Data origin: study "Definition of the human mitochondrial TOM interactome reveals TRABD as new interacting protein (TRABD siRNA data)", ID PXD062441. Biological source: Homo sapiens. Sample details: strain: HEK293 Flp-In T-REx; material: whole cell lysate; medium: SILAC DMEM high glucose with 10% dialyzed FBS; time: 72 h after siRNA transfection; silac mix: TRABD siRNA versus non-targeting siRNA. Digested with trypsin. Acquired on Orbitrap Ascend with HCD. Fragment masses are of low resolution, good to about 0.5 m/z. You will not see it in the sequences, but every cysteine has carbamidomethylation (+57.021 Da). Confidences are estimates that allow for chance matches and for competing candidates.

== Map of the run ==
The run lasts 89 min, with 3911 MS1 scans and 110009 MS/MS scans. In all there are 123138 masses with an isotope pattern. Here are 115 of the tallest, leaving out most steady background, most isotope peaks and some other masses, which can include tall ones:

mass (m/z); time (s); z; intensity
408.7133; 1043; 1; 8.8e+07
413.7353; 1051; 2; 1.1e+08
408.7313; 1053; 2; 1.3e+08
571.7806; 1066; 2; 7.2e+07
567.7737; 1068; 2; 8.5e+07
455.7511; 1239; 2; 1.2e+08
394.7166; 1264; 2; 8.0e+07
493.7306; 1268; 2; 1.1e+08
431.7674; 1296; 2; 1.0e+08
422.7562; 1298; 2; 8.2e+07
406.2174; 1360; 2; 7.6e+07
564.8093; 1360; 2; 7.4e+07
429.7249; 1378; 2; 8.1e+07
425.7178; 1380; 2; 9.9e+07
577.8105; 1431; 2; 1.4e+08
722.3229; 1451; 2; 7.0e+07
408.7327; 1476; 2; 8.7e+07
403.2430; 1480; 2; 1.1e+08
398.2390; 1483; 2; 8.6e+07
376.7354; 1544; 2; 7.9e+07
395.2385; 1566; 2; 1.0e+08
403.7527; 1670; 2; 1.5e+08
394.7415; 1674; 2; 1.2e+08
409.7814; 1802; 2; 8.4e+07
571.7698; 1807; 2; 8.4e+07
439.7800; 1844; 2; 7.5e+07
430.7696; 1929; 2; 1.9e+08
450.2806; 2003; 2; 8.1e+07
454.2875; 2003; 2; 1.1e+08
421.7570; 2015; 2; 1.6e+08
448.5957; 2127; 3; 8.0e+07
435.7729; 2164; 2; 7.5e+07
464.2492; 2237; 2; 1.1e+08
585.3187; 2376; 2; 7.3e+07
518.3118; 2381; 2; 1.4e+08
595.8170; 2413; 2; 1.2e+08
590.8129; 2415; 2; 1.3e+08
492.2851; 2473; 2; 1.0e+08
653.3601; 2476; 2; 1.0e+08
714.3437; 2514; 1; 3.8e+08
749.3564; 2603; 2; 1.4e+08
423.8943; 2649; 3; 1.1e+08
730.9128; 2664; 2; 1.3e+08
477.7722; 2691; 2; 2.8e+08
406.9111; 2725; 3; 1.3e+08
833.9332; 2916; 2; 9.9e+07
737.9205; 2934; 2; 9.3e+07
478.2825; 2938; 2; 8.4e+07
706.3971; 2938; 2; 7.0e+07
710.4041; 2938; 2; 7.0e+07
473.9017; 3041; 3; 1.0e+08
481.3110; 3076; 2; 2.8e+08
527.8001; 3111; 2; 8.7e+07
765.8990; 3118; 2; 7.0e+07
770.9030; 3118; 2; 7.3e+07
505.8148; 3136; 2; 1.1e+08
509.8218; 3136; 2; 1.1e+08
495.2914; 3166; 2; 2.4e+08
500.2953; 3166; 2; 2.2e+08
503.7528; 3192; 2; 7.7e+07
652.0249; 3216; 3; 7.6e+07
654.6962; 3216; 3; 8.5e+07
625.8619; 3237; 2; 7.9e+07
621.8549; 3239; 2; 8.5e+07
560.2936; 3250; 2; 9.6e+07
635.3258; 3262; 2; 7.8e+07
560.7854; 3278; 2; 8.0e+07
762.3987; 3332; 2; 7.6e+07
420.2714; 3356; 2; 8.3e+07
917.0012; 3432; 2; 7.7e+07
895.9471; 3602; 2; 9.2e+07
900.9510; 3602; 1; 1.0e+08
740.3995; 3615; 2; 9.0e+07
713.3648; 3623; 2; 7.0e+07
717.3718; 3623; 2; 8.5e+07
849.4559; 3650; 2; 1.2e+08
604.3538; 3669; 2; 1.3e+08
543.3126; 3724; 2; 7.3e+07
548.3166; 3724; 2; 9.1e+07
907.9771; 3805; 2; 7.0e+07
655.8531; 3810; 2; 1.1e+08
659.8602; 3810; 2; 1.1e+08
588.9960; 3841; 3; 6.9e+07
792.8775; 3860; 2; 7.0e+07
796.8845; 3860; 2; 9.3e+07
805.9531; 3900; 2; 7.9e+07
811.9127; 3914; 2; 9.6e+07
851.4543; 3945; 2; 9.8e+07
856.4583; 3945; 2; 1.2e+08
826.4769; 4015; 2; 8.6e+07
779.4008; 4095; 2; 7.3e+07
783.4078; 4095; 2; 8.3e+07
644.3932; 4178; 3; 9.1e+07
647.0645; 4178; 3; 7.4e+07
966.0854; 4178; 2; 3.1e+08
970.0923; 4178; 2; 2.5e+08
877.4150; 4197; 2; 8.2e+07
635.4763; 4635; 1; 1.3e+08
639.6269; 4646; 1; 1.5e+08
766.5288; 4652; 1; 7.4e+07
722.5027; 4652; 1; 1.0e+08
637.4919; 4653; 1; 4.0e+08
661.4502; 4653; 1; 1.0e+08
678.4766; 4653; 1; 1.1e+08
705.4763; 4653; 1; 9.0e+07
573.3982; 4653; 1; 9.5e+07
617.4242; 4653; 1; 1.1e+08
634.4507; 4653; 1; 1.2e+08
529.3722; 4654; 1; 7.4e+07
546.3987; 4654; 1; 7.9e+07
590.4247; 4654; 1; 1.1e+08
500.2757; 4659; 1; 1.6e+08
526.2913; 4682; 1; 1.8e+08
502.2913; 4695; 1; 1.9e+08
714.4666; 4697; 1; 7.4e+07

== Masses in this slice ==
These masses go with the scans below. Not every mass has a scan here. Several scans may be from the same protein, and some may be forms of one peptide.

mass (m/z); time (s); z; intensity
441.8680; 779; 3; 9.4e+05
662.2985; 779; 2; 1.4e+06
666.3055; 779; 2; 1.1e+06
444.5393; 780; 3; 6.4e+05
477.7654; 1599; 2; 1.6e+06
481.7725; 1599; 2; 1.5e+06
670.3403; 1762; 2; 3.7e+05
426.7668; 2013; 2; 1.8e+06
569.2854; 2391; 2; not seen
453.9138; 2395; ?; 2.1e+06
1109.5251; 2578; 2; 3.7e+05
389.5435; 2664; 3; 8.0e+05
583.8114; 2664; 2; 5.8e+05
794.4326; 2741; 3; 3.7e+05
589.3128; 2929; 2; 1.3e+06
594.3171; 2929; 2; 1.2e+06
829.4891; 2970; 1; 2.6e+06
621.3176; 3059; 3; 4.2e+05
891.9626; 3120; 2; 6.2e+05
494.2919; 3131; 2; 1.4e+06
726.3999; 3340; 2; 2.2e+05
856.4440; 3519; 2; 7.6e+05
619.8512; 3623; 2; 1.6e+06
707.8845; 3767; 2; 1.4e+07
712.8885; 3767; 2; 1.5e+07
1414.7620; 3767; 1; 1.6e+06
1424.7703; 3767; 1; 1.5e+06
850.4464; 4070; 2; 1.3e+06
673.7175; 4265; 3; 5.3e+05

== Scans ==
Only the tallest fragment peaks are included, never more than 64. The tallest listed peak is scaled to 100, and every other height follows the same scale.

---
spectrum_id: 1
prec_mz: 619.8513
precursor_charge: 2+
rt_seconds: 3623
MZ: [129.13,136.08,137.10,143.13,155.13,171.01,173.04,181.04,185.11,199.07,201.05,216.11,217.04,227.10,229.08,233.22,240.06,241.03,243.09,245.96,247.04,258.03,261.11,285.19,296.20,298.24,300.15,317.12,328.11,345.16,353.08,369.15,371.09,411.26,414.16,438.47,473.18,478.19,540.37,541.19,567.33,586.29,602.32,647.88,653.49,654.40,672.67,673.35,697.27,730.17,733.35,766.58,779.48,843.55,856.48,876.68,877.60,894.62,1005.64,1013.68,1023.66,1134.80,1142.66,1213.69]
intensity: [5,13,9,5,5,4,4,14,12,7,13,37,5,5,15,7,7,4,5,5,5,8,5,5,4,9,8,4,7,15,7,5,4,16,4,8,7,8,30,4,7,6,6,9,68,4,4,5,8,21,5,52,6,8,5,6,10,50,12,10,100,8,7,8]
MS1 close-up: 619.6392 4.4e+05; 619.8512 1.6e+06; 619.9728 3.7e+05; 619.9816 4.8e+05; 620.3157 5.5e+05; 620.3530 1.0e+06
Fragment annotation:
185.11: y1 +R(+10)
298.24: y2 +L
411.26: y3 +I
540.37: y4 +E
653.49: y5 +L
766.58: y6 +I
894.62: y7 +Q
1023.66: y8 +E
216.11: b2 +SQ
345.16: b3 +E
473.18: b4 +Q
586.29: b5 +I
876.68: y7-H2O
877.60: y7-NH3
1005.64: y8-H2O
199.07: b2-NH3
328.11: b3-NH3
317.12: a3
541.19: y4 iso1
654.40: y5 iso1
Candidate: SQEQILEILR(+10)
Confidence: 99%
Other candidates: none close
Source protein: Nucleoprotein TPR (TPR, P12270)

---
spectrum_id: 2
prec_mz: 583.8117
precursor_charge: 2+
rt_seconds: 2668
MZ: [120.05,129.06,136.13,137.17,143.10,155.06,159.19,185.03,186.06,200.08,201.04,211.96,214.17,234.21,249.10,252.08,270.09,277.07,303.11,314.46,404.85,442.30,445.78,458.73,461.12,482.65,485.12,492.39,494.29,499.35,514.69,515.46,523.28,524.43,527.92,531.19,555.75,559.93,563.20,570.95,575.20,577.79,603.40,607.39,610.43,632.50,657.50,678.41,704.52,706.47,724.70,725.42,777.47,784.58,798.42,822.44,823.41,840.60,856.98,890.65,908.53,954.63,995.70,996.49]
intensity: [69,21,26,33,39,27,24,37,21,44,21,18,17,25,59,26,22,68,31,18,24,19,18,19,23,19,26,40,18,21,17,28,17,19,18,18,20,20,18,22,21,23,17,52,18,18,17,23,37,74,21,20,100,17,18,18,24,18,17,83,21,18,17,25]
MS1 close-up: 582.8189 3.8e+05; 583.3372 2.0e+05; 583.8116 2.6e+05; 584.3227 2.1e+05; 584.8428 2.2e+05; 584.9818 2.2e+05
Fragment annotation:
185.03: y1 +R(+10)
492.39: y4 +AVH
607.39: y5 +D
706.47: y6 +V
777.47: y7 +A
890.65: y8 +L
445.78: y8 2+
277.07: b2 +FE
249.10: a2
Candidate: FELAVDAVHR(+10)
Confidence: 99%
Other candidates: none close
Source protein: Ataxin-2-like protein (ATXN2L, Q8WWM7)

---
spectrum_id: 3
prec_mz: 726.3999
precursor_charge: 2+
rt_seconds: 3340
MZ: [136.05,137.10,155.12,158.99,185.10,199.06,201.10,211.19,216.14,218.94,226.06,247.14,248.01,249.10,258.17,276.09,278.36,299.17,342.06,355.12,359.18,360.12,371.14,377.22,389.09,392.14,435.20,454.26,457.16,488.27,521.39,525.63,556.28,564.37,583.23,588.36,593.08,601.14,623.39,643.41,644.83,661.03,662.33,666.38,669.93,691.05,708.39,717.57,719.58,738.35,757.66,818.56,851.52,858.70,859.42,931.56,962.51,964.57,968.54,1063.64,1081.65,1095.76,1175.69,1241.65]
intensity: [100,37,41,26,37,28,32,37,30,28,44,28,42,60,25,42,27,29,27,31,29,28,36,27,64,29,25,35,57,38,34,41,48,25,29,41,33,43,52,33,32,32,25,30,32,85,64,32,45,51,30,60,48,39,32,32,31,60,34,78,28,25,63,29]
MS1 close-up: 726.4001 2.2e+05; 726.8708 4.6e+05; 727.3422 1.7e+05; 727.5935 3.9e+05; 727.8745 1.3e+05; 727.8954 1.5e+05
Fragment annotation:
155.12: y1 +K(+8)
226.06: y2 +A
355.12: y3 +E
454.26: y4 +V
583.23: y5 +E
719.58: y6 +K(+8)
818.56: y7 +V
931.56: y8 +I
1175.69: y10 +DE
588.36: y10 2+
644.83: y11 2+ +L
392.14: b3 +YLD
521.39: b4 +E
435.20: b7 2+ +IVK(+8)
851.52: b7-H2O
249.10: a2
717.57: parent-H2O 2+
Candidate: YLDEIVK(+8)EVEAK(+8)
Confidence: 99%
Other candidates: none close
Source protein: Nucleoprotein TPR (TPR, P12270)

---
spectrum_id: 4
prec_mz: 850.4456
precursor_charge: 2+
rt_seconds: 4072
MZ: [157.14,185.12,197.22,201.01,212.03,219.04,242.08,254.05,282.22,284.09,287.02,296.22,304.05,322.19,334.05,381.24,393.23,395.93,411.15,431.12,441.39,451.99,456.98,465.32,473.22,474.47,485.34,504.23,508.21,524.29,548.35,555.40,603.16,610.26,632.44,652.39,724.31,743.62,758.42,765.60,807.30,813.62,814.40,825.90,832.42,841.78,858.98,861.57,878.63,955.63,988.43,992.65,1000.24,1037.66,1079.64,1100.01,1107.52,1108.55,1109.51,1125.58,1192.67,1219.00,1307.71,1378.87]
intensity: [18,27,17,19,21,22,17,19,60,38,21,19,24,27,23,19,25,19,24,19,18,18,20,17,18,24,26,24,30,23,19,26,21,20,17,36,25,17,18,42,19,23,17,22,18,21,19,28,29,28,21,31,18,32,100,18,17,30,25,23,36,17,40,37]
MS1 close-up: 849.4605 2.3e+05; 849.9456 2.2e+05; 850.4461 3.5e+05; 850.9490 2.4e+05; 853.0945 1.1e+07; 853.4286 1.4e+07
Fragment annotation:
185.12: y1 +R(+10)
282.22: y2 +P
411.15: y3 +E
524.29: y4 +I
652.39: y5 +Q
765.60: y6 +L
878.63: y7 +L
992.65: y8 +N
1079.64: y9 +S
1192.67: y10 +I
1307.71: y11 +D
1378.87: y12 +A
322.19: b3 +SSF
393.23: b4 +A
508.21: b5 +D
861.57: y7-NH3
157.14: b2-H2O
841.78: parent-H2O 2+
Candidate: SSFADISNLLQIEPR(+10)
Confidence: 99%
Other candidates: none close
Source protein: Mitochondrial import receptor subunit TOM34 (TOMM34, Q15785)

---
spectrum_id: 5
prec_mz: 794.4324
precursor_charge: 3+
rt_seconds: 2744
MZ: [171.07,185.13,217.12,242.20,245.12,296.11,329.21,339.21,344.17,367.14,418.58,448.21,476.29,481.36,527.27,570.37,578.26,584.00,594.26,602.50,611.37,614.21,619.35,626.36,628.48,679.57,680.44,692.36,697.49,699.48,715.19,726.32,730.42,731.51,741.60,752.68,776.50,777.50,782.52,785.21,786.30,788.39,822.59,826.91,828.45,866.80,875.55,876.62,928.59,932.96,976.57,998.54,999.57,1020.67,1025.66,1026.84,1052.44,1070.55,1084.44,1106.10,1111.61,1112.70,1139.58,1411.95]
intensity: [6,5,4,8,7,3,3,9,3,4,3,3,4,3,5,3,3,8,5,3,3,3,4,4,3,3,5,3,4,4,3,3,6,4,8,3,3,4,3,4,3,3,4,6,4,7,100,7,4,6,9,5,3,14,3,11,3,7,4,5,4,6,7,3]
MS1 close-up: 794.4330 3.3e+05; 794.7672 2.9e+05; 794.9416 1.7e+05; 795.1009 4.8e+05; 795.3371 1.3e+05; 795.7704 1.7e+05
Fragment annotation:
339.21: y3 +PSK(+8)
527.27: y5 +ST
626.36: y6 +V
822.59: y8 +PV
1020.67: y10 +PT
692.36: y13 2+ +NIK(+8)
875.55: y17 2+
584.00: y17 3+
976.57: y19 2+ +SD
1026.84: y20 2+ +T
1106.10: y22 2+ +AS
171.07: b2 +GI
329.21: b4 +AS
998.54: b11
1112.70: b12 +N
999.57: b11 iso1
Candidate: GIASTSDPPTANIK(+8)PTPVVSTPSK(+8)
Confidence: 99%
Other candidates: none close
Source protein: Nucleoprotein TPR (TPR, P12270)

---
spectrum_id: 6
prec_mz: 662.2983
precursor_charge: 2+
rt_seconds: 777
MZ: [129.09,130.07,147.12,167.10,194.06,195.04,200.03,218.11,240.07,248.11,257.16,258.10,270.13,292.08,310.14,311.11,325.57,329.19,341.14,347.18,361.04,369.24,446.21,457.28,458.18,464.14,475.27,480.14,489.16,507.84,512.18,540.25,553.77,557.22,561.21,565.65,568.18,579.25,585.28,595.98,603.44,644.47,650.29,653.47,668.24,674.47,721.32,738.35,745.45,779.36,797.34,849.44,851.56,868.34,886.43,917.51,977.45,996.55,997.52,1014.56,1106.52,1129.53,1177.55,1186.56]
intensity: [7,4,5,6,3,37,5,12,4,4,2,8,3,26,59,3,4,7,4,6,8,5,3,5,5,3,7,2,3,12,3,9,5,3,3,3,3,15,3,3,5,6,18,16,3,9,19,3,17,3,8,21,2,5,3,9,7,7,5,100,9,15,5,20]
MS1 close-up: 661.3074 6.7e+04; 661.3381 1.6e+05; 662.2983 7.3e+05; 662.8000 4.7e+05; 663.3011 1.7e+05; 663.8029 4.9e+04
Fragment annotation:
147.12: y1 +K
218.11: y2 +A
347.18: y3 +E
475.27: y4 +Q
603.44: y5 +Q
674.47: y6 +A
745.45: y7 +A
917.51: y9 +GD
1014.56: y10 +P
507.84: y10 2+
1129.53: y11 +D
1186.56: y12 +G
195.04: b2 +HG
310.14: b3 +D
464.14: b5 +PG
579.25: b6 +D
650.29: b7 +A
721.32: b8 +A
849.44: b9 +Q
977.45: b10 +Q
1106.52: b11 +E
1177.55: b12 +A
129.09: y1-H2O
329.19: y3-H2O
457.28: y4-H2O
458.18: y4-NH3
996.55: y10-H2O
292.08: b3-H2O
446.21: b5-H2O
561.21: b6-H2O
167.10: a2
653.47: parent-H2O 2+
Candidate: HGDPGDAAQQEAK
Confidence: 99%
Other candidates: none close
Source protein: Programmed cell death protein 5 (PDCD5, O14737)

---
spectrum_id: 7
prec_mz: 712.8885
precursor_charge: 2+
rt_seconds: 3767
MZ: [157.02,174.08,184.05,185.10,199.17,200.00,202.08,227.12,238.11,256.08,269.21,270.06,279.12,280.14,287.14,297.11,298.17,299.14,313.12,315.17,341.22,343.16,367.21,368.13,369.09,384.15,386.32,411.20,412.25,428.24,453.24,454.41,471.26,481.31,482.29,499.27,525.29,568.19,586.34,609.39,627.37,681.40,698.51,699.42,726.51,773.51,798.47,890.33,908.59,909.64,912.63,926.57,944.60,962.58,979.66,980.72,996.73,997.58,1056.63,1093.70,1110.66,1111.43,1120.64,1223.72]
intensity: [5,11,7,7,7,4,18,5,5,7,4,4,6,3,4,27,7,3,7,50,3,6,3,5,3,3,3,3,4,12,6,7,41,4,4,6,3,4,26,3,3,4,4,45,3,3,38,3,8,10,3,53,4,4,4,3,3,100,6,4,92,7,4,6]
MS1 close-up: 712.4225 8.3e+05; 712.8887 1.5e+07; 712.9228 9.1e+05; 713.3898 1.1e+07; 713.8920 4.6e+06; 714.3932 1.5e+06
Fragment annotation:
256.08: y2 +AR(+10)
343.16: y3 +S
471.26: y4 +Q
586.34: y5 +D
699.42: y6 +L
798.47: y7 +V
926.57: y8 +Q
997.58: y9 +A
1110.66: y10 +L
202.08: b2 +NS
315.17: b3 +I
428.24: b4 +L
499.27: b5 +A
627.37: b6 +Q
726.51: b7 +V
238.11: y2-H2O
453.24: y4-H2O
568.19: y5-H2O
681.40: y6-H2O
908.59: y8-H2O
184.05: b2-H2O
297.11: b3-H2O
411.20: b4-NH3
481.31: b5-H2O
482.29: b5-NH3
609.39: b6-H2O
174.08: a2
287.14: a3
Candidate: NSILAQVLDQSAR(+10)
Confidence: 99%
Other candidates: none close
Source protein: Programmed cell death protein 5 (PDCD5, O14737)

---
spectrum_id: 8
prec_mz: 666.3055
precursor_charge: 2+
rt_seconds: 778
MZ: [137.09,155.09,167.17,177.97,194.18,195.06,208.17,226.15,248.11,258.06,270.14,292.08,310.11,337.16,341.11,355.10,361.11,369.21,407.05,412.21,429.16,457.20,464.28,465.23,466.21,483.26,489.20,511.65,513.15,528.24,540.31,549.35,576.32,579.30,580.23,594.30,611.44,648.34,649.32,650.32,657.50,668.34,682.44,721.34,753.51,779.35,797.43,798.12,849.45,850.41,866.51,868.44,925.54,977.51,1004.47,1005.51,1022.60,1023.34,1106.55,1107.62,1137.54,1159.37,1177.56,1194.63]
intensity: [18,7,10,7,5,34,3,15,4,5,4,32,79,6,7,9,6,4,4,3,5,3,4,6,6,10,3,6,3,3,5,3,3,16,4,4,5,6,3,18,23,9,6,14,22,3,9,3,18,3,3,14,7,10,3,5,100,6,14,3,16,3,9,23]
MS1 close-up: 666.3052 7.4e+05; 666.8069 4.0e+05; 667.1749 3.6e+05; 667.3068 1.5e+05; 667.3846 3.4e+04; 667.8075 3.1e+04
Compared with scan 6, this peptide measures about 8.01 Da heavier. Shared peaks include that scan's b5, b6, b7, b8, b9, b10, b11 and b12. Shifted by that mass: that scan's y1 to 155.09, y2 to 226.15, y3 to 355.10, y4 to 483.26, y5 to 611.44.
Fragment annotation:
155.09: y1 +K(+8)
226.15: y2 +A
355.10: y3 +E
483.26: y4 +Q
611.44: y5 +Q
682.44: y6 +A
753.51: y7 +A
868.44: y8 +D
925.54: y9 +G
1022.60: y10 +P
1137.54: y11 +D
1194.63: y12 +G
195.06: b2 +HG
310.11: b3 +D
464.28: b5 +PG
579.30: b6 +D
650.32: b7 +A
721.34: b8 +A
849.45: b9 +Q
977.51: b10 +Q
1106.55: b11 +E
1177.56: b12 +A
137.09: y1-H2O
208.17: y2-H2O
337.16: y3-H2O
465.23: y4-H2O
594.30: y5-NH3
1004.47: y10-H2O
1005.51: y10-NH3
292.08: b3-H2O
167.17: a2
657.50: parent-H2O 2+
580.23: b6 iso1
1107.62: b11 iso1
Candidate: HGDPGDAAQQEAK(+8)
Confidence: 99%
Other candidates: none close
Source protein: Programmed cell death protein 5 (PDCD5, O14737)

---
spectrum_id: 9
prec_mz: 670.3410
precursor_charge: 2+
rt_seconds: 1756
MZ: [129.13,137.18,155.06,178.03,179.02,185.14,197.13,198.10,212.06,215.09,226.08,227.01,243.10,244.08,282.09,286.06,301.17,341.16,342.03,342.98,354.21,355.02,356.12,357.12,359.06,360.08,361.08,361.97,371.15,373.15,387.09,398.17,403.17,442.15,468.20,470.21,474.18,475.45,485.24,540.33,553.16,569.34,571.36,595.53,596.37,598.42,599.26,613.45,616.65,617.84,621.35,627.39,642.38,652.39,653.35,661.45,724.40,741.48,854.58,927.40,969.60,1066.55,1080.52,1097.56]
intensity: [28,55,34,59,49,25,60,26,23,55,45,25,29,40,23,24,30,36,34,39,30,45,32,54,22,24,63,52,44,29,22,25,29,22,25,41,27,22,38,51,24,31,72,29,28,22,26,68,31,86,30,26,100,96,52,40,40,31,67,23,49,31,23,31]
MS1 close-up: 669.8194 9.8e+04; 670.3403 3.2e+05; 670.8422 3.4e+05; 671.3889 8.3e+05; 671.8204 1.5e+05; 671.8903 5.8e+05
Fragment annotation:
613.45: y5
741.48: y6 +Q
854.58: y7 +L
969.60: y8 +D
1097.56: y9 +Q
243.10: b2 +LE
599.26: b5 +QDL
137.18: y1-H2O
1080.52: y9-NH3
468.20: b4-H2O
215.09: a2
354.21: b3-NH3 or y3
371.15: b3 or y6 2+
485.24: y4 or y8 2+
661.45: parent-H2O 2+
Candidate: LEQDLQQMQAK(+8)
Confidence: 99%
Other candidates: none close
Source protein: Nucleoprotein TPR (TPR, P12270)

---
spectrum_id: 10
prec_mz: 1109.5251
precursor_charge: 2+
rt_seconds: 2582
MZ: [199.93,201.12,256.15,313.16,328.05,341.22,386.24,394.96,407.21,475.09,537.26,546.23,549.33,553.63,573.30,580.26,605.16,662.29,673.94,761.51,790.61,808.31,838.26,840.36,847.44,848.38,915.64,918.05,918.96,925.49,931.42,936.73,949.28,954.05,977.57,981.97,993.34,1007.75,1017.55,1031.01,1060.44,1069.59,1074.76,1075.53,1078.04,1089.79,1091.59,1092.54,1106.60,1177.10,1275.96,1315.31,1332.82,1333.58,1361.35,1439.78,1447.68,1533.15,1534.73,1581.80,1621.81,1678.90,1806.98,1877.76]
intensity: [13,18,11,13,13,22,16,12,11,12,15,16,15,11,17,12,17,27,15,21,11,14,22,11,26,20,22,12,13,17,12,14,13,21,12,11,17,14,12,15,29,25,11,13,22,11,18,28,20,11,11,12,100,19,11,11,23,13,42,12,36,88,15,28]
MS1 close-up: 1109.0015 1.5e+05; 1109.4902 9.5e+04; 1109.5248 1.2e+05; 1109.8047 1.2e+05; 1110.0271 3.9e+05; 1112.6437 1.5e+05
Fragment annotation:
386.24: y3 +SNR(+10)
549.33: y4 +Y
662.29: y5 +L
761.51: y6 +V
977.57: y8 +ES
1106.60: y9 +E
1332.82: y11 +PE
1447.68: y12 +D
1534.73: y13 +S
1621.81: y14 +S
1678.90: y15 +G
1806.98: y16 +Q
1877.76: y17 +A
341.22: b3 +VLQ
580.26: b6-NH3
1439.78: b14-H2O
313.16: a3
Candidate: VLQAQGSSDPEEESVLYSNR(+10)
Confidence: 99%
Other candidates: none close
Source protein: Mitochondrial import receptor subunit TOM34 (TOMM34, Q15785)

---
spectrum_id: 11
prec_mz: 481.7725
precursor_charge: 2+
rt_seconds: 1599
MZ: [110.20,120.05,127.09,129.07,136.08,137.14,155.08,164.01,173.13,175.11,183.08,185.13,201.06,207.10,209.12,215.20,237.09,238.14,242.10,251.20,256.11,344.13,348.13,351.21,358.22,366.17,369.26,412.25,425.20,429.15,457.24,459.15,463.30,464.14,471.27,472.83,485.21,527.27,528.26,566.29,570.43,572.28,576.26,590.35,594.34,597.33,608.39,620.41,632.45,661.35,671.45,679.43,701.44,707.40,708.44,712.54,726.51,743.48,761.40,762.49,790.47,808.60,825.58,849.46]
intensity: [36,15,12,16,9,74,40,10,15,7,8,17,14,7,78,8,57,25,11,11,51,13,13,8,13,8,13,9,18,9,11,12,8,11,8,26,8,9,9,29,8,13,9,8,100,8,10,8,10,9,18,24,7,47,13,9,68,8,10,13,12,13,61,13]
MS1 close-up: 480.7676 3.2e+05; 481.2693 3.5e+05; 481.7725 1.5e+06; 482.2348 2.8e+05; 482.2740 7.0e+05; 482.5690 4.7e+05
Fragment annotation:
155.08: y1 +K(+8)
256.11: y2 +T
369.26: y3 +L
597.33: y5 +DL
726.51: y6 +E
825.58: y7 +V
237.09: b2 +HV
366.17: b3 +E
594.34: b5 +DL
707.40: b6 +L
137.14: y1-H2O
351.21: y3-H2O
348.13: b3-H2O
463.30: b4-H2O
576.26: b5-H2O
790.47: b7-H2O
209.12: a2
808.60: b7 or y7-NH3
472.83: parent-H2O 2+
708.44: b6 iso1
Candidate: HVEDLLTK(+8)
Confidence: 99%
Other candidates: none close
Source protein: Nucleoprotein TPR (TPR, P12270)

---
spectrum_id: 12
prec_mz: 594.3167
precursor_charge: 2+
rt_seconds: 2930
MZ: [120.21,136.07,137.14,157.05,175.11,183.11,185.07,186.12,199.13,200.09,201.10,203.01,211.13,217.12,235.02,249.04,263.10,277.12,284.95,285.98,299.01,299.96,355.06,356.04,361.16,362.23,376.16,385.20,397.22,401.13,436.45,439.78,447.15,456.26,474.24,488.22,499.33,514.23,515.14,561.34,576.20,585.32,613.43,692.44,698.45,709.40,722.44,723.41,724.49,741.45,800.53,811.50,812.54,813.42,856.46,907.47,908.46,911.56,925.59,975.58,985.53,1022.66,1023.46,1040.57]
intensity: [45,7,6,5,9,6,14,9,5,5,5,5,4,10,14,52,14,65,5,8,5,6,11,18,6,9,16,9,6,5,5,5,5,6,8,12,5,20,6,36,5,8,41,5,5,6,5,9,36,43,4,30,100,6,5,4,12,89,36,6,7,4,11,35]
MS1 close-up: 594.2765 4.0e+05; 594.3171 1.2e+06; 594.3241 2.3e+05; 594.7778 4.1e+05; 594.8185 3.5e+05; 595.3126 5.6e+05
Fragment annotation:
185.07: y1 +R(+10)
385.20: y3 +SL
514.23: y4 +E
613.43: y5 +V
741.45: y6 +Q
812.54: y7 +A
911.56: y8 +V
456.26: y8 2+
1040.57: y9 +E
277.12: b2 +FE
376.16: b3 +V
447.15: b4 +A
723.41: y6-H2O
362.23: y6-H2O 2+
1023.46: y9-NH3
985.53: b9-H2O
249.04: a2
975.58: a9
585.32: parent-H2O 2+
515.14: y4 iso1
813.42: y7 iso1
Candidate: FEVAQVESLR(+10)
Confidence: 99%
Other candidates: none close
Source protein: Nucleoprotein TPR (TPR, P12270)

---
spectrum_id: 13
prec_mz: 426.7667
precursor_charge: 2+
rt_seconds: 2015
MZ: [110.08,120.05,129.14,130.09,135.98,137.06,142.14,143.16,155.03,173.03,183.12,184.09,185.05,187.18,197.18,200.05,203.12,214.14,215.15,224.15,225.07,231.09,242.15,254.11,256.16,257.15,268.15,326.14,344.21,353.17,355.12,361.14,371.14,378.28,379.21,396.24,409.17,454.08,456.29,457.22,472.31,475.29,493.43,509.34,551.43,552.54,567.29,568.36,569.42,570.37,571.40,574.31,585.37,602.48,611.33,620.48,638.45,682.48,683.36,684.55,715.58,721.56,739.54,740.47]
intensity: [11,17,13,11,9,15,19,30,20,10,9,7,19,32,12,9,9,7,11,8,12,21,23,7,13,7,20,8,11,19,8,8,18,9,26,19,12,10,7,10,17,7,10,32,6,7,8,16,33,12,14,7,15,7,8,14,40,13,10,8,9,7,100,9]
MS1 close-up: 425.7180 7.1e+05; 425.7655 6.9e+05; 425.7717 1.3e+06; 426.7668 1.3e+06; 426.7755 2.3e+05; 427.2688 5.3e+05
Fragment annotation:
155.03: y1 +K(+8)
268.15: y2 +L
396.24: y3 +Q
509.34: y4 +L
638.45: y5 +E
739.54: y6 +T
215.15: b2 +IT
344.21: b3 +E
457.22: b4 +L
585.37: b5 +Q
137.06: y1-H2O
378.28: y3-H2O
379.21: y3-NH3
721.56: y6-H2O
197.18: b2-H2O
326.14: b3-H2O
567.29: b5-H2O
568.36: b5-NH3
187.18: a2
740.47: y6 iso1
Candidate: ITELQLK(+8)
Confidence: 99%
Other candidates: none close
Source protein: Nucleoprotein TPR (TPR, P12270)

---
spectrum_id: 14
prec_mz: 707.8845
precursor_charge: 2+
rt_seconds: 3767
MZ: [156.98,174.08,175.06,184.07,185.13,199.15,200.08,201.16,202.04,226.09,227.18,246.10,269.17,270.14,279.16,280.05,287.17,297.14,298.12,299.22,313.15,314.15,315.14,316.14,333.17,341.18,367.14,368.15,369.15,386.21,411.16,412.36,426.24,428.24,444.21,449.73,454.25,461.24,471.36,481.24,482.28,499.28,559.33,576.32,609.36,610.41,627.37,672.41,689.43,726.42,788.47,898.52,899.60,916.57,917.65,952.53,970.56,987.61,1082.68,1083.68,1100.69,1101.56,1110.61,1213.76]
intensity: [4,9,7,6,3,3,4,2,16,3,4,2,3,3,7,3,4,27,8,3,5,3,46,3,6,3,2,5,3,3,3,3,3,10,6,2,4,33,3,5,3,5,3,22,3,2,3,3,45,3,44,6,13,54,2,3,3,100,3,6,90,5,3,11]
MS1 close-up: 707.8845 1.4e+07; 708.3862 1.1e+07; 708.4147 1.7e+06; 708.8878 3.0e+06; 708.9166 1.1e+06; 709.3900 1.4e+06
Relative to scan 7, the neutral mass is about 10.01 Da lighter. Recurring here: scan 7's b2, b3, b4, b5, b6 and b7. Shifted by that mass: that scan's y2 to 246.10, y3 to 333.17, y4 to 461.24, y5 to 576.32, y6 to 689.43.
Fragment annotation:
246.10: y2 +AR
333.17: y3 +S
461.24: y4 +Q
576.32: y5 +D
689.43: y6 +L
788.47: y7 +V
916.57: y8 +Q
987.61: y9 +A
1100.69: y10 +L
1213.76: y11 +I
202.04: b2 +NS
315.14: b3 +I
428.24: b4 +L
499.28: b5 +A
627.37: b6 +Q
726.42: b7 +V
444.21: y4-NH3
559.33: y5-NH3
672.41: y6-NH3
898.52: y8-H2O
899.60: y8-NH3
970.56: y9-NH3
1083.68: y10-NH3
184.07: b2-H2O
297.14: b3-H2O
481.24: b5-H2O
609.36: b6-H2O
174.08: a2
287.17: a3
471.36: a5
917.65: y8 iso1
1101.56: y10 iso1
Candidate: NSILAQVLDQSAR
Confidence: 99%
Other candidates: none close
Source protein: Programmed cell death protein 5 (PDCD5, O14737)

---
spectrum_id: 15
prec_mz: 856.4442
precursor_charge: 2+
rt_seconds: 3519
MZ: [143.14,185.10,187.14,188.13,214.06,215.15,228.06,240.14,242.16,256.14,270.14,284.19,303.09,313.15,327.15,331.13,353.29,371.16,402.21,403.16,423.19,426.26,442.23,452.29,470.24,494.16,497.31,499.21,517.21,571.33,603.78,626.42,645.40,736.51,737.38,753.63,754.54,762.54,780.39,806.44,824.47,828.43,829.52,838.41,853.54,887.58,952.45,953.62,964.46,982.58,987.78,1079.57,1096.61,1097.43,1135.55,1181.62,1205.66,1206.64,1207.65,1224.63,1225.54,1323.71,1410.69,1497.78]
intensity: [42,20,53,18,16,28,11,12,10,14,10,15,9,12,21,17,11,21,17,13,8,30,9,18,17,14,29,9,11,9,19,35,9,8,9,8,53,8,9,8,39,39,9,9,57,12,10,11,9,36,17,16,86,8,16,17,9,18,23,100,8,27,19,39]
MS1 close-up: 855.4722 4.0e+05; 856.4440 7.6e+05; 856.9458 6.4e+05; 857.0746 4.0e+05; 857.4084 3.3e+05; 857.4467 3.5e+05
Fragment annotation:
185.10: y1 +R(+10)
313.15: y2 +Q
426.26: y3 +L
497.31: y4 +A
626.42: y5 +E
754.54: y6 +Q
853.54: y7 +V
982.58: y8 +E
1096.61: y9 +N
1224.63: y10 +Q
1323.71: y11 +V
1410.69: y12 +S
1497.78: y13 +S
215.15: b2 +TL
736.51: y6-H2O
737.38: y6-NH3
1079.57: y9-NH3
1206.64: y10-H2O
1207.65: y10-NH3
284.19: b3-H2O
371.16: b4-H2O
470.24: b5-H2O
187.14: a2
1097.43: y9 iso1
1225.54: y10 iso1
Candidate: TLSSVQNEVQEALQR(+10)
Confidence: 99%
Other candidates: none close
Source protein: Nucleoprotein TPR (TPR, P12270)

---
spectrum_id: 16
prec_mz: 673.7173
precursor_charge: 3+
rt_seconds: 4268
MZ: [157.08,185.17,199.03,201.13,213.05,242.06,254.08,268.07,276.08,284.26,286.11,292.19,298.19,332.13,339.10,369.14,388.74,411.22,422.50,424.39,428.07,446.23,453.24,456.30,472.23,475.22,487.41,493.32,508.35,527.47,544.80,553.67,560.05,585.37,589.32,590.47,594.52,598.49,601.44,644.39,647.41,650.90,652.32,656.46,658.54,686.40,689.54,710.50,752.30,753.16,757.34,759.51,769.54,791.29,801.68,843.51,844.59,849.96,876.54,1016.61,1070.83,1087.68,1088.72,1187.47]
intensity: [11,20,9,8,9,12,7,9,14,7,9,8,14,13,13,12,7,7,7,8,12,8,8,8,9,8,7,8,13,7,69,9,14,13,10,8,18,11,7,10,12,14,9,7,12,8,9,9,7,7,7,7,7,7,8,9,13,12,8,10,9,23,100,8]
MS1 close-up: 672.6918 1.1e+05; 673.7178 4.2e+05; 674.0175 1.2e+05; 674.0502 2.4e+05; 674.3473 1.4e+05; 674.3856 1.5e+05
Fragment annotation:
185.17: y1 +R(+10)
298.19: y2 +L
411.22: y3 +L
508.35: y4 +P
644.39: y5 +K(+8)
844.59: y7 +SI
1088.72: y9 +PF
544.80: y9 2+
594.52: y10 2+ +V
650.90: y11 2+ +L
686.40: y12 2+ +A
276.08: b2 +DC
585.37: y10-H2O 2+
769.54: y14-H2O 2+
446.23: b4-H2O
Candidate: DCTSALALVPFSIK(+8)PLLR(+10)
Confidence: 99%
Other candidates: none close
Source protein: Mitochondrial import receptor subunit TOM34 (TOMM34, Q15785)

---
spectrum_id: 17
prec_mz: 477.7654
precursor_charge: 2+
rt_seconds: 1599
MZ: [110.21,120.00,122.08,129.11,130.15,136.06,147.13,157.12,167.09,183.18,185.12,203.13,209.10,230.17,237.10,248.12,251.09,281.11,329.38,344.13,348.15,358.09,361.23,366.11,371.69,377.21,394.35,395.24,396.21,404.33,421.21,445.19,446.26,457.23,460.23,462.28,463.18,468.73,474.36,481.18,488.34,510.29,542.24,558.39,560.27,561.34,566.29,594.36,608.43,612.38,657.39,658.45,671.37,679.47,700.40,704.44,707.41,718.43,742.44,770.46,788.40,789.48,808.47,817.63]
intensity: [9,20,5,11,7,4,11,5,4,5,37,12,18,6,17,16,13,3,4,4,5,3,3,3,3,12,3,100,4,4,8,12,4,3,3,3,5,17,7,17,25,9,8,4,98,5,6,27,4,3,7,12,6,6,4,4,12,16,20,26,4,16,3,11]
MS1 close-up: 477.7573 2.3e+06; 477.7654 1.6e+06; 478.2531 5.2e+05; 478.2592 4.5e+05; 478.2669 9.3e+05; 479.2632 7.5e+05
Against scan 11, the neutral mass is about 8.01 Da lighter. Recurring here: that scan's b2, b3, b5 and b6. Shifted by that mass: scan 11's y1 to 147.13, y2 to 248.12, y3 to 361.23, y6 to 718.43, y7 to 817.63.
Fragment annotation:
147.13: y1 +K
248.12: y2 +T
361.23: y3 +L
474.36: y4 +L
718.43: y6 +ED
817.63: y7 +V
237.10: b2 +HV
366.11: b3 +E
481.18: b4 +D
594.36: b5 +L
707.41: b6 +L
808.47: b7 +T
129.11: y1-H2O
230.17: y2-H2O
457.23: y4-NH3
700.40: y6-H2O
348.15: b3-H2O
463.18: b4-H2O
209.10: a2
566.29: a5
468.73: parent-H2O 2+
Candidate: HVEDLLTK
Confidence: 99%
Other candidates: none close
Source protein: Nucleoprotein TPR (TPR, P12270)

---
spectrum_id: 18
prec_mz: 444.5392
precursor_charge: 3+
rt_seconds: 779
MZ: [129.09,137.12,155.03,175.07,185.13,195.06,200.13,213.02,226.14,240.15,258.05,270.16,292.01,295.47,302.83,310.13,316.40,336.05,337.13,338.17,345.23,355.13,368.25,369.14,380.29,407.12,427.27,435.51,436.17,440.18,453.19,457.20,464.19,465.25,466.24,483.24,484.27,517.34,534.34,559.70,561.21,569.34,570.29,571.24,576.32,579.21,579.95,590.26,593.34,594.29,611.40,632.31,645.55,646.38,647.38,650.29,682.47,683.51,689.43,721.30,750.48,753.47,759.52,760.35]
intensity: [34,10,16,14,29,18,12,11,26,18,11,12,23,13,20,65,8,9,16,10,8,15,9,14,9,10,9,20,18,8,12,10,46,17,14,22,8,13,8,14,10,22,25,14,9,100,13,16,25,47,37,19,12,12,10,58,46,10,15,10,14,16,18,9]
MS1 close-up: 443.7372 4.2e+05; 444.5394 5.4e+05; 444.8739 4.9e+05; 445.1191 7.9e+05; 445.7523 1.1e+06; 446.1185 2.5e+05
Same neutral mass as scan 8, at another charge and at about the same time. Recurring here: that scan's b7, b8, y2, y3, y4, y5, y6 and y7.
Fragment annotation:
226.14: y2 +AK(+8)
355.13: y3 +E
483.24: y4 +Q
611.40: y5 +Q
682.47: y6 +A
753.47: y7 +A
569.34: y11 2+
195.06: b2 +HG
310.13: b3 +D
407.12: b4 +P
464.19: b5 +G
579.21: b6 +D
650.29: b7 +A
721.30: b8 +A
137.12: y1-H2O
593.34: y5-H2O
594.29: y5-NH3
484.27: y4 iso1
683.51: y6 iso1
Candidate: HGDPGDAAQQEAK(+8)
Confidence: 99%
Other candidates: none close
Source protein: Programmed cell death protein 5 (PDCD5, O14737)

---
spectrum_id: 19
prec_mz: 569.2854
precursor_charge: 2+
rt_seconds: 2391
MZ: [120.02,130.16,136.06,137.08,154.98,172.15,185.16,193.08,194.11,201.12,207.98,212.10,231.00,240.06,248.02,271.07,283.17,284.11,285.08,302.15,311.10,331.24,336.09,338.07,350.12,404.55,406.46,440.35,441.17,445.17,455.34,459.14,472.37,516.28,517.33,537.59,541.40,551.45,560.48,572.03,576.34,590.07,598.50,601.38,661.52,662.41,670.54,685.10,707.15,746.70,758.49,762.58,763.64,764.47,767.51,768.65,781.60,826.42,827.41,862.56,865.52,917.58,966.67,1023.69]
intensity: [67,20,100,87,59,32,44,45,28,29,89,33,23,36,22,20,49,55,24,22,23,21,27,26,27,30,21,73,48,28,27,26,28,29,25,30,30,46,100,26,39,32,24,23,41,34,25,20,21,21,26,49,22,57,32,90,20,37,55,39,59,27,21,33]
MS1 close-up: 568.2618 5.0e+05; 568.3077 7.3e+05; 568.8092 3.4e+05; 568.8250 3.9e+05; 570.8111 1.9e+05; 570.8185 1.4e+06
Fragment annotation:
154.98: y1 +K(+8)
302.15: y2 +F
472.37: y4 +GI
601.38: y5 +E
764.47: y6 +Y
865.52: y7 +T
966.67: y8 +T
1023.69: y9 +G
172.15: b2 +NG
455.34: y4-NH3
560.48: parent-H2O 2+
120.02: immonium F
136.06: immonium Y
Candidate: NGTTYEGIFK(+8)
Confidence: 99%
Other candidates: none close
Source protein: Ataxin-2-like protein (ATXN2L, Q8WWM7)

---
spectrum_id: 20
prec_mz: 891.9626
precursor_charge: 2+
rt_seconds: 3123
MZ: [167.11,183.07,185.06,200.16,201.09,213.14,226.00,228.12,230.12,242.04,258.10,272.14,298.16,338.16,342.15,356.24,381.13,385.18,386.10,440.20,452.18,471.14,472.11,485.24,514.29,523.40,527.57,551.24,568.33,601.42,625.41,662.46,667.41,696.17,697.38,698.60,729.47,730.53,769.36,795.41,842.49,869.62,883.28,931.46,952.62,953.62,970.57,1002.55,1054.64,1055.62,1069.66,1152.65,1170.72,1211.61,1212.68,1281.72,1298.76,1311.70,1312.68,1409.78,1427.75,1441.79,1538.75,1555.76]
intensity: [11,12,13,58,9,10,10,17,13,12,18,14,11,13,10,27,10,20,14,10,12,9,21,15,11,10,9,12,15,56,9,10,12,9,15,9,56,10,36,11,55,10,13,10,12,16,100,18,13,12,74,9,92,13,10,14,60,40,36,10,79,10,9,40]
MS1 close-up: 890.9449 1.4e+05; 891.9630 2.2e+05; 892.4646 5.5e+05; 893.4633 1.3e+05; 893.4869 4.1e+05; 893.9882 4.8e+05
Fragment annotation:
185.06: y1 +R(+10)
272.14: y2 +S
385.18: y3 +L
514.29: y4 +E
601.42: y5 +S
729.47: y6 +Q
842.49: y7 +L
970.57: y8 +Q
1069.66: y9 +V
1170.72: y10 +T
1298.76: y11 +Q
1427.75: y12 +E
1555.76: y13 +Q
228.12: b2 +NL
356.24: b3 +Q
485.24: b4 +E
1054.64: b9
167.11: y1-H2O
1152.65: y10-H2O
1281.72: y11-NH3
1409.78: y12-H2O
338.16: b3-H2O
697.38: b6-NH3
795.41: b7-H2O
200.16: a2
883.28: parent-H2O 2+
730.53: y6 iso1
Candidate: NLQEQTVQLQSELSR(+10)
Confidence: 99%
Other candidates: none close
Source protein: Nucleoprotein TPR (TPR, P12270)

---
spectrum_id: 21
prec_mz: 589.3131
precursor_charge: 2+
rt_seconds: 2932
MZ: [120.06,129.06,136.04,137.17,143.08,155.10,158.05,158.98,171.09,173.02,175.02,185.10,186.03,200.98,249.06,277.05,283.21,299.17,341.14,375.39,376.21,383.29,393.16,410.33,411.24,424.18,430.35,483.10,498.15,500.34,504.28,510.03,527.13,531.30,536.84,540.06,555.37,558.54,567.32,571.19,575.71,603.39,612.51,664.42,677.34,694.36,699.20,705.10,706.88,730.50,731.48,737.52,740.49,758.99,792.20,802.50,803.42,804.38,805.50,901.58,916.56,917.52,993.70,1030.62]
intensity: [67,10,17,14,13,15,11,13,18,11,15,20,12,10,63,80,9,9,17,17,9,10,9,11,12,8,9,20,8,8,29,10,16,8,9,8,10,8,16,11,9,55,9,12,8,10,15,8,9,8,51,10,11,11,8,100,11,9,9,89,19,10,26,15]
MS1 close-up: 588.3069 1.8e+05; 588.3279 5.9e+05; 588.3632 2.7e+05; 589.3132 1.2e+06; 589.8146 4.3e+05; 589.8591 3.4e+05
Relative to scan 12, this peptide measures about 10.01 Da lighter. Shared peaks include that scan's b2 and b3. Shifted by that mass: scan 12's y1 to 175.02, y3 to 375.39, y4 to 504.28, y5 to 603.39, y6 to 731.48.
Fragment annotation:
175.02: y1 +R
375.39: y3 +SL
504.28: y4 +E
603.39: y5 +V
731.48: y6 +Q
802.50: y7 +A
901.58: y8 +V
1030.62: y9 +E
277.05: b2 +FE
376.21: b3 +V
249.06: a2
Candidate: FEVAQVESLR
Confidence: 99%
Other candidates: none close
Source protein: Nucleoprotein TPR (TPR, P12270)

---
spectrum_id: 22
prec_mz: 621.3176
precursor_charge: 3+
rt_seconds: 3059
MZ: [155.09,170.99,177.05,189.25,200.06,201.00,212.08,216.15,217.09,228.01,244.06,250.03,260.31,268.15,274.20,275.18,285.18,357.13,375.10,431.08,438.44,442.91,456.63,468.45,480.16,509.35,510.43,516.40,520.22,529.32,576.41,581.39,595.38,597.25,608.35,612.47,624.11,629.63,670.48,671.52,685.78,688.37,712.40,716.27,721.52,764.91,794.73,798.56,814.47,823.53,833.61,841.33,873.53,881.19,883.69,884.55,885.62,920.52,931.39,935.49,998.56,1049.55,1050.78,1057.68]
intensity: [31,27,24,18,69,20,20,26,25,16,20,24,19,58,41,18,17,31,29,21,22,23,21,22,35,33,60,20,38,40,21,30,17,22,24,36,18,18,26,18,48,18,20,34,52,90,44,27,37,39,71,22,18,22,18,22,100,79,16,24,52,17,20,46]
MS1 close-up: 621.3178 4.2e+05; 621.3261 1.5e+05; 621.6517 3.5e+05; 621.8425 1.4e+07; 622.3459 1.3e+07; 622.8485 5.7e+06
Fragment annotation:
438.44: y4
509.35: y5 +A
608.35: y6 +V
833.61: y8 +PQ
920.52: y9 +S
1057.68: y10 +H
529.32: y10 2+
685.78: y13 2+ +EAI
721.52: y14 2+ +A
823.53: y16 2+ +GF
881.19: y17 2+ +D
274.20: b3 +TDG
189.25: a2
Candidate: TDGFAEAIHSPQVAGVPR(+10)
Confidence: 99%
Other candidates: none close
Source protein: Nucleoprotein TPR (TPR, P12270)

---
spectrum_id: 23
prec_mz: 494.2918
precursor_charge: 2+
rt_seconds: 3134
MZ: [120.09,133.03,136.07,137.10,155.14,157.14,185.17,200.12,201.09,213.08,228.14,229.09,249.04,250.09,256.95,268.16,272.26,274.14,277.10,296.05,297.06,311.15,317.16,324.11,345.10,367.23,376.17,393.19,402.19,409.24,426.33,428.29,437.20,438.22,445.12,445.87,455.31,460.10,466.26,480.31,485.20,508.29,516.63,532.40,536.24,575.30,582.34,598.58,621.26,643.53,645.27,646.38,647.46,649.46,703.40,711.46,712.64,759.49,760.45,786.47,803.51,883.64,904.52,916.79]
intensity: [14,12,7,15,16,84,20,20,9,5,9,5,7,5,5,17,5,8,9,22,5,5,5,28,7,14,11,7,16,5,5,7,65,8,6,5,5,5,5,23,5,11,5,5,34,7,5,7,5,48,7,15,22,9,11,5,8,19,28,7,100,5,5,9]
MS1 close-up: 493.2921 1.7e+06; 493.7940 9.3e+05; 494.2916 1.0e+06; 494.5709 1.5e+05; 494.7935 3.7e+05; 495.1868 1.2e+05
Fragment annotation:
155.14: y1 +K(+8)
268.16: y2 +L
367.23: y3 +V
480.31: y4 +L
643.53: y5 +Y
803.51: y6 +C
402.19: y6 2+
916.79: y7 +L
185.17: b2 +AL
345.10: b3 +C
508.29: b4 +Y
621.26: b5 +L
137.10: y1-H2O
786.47: y6-NH3
157.14: a2
317.16: a3
136.07: immonium Y
Candidate: ALCYLVLK(+8)
Confidence: 99%
Other candidates: none close
Source protein: Mitochondrial import receptor subunit TOM34 (TOMM34, Q15785)

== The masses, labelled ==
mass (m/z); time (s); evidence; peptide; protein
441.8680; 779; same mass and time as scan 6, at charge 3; HGDPGDAAQQEAK; PDCD5
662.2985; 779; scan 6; HGDPGDAAQQEAK; PDCD5
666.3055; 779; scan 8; HGDPGDAAQQEAK(+8); PDCD5
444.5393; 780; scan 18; HGDPGDAAQQEAK(+8); PDCD5
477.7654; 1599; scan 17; HVEDLLTK; TPR
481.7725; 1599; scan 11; HVEDLLTK(+8); TPR
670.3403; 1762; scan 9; LEQDLQQMQAK(+8); TPR
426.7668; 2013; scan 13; ITELQLK(+8); TPR
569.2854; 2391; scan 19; NGTTYEGIFK(+8); ATXN2L
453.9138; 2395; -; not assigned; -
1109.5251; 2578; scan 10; VLQAQGSSDPEEESVLYSNR(+10); TOMM34
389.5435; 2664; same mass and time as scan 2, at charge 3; FELAVDAVHR(+10); ATXN2L
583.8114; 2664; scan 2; FELAVDAVHR(+10); ATXN2L
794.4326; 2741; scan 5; GIASTSDPPTANIK(+8)PTPVVSTPSK(+8); TPR
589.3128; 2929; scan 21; FEVAQVESLR; TPR
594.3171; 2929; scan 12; FEVAQVESLR(+10); TPR
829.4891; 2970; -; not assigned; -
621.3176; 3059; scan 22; TDGFAEAIHSPQVAGVPR(+10); TPR
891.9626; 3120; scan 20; NLQEQTVQLQSELSR(+10); TPR
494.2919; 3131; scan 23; ALCYLVLK(+8); TOMM34
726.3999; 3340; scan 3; YLDEIVK(+8)EVEAK(+8); TPR
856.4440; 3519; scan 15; TLSSVQNEVQEALQR(+10); TPR
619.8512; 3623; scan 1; SQEQILEILR(+10); TPR
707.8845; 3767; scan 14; NSILAQVLDQSAR; PDCD5
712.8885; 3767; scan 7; NSILAQVLDQSAR(+10); PDCD5
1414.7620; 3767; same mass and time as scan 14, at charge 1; NSILAQVLDQSAR; PDCD5
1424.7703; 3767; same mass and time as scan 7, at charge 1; NSILAQVLDQSAR(+10); PDCD5
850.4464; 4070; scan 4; SSFADISNLLQIEPR(+10); TOMM34
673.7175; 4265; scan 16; DCTSALALVPFSIK(+8)PLLR(+10); TOMM34

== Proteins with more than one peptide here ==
- Scans 1, 3, 5, 9, 11, 12, 13, 15, 17, 20, 21 and 22: 10 peptides of Nucleoprotein TPR (TPR, P12270). These scans cover residues 253-260, 422-433, 576-582, 1039-1053, 1192-1201, 1214-1223, 1286-1296, 1513-1527, 1657-1680 and 2146-2163 of its 2363 residues.
- Scans 2 and 19: 2 peptides of Ataxin-2-like protein (ATXN2L, Q8WWM7). These scans cover residues 141-150 and 156-165 of its 1075 residues.
- Scans 4, 10, 16 and 23: 4 peptides of Mitochondrial import receptor subunit TOM34 (TOMM34, Q15785). These scans cover residues 38-57, 73-90, 234-241 and 279-293 of its 309 residues.
- Scans 6, 7, 8, 14 and 18: 2 peptides of Programmed cell death protein 5 (PDCD5, O14737). These scans cover residues 21-33 and 41-53 of its 125 residues.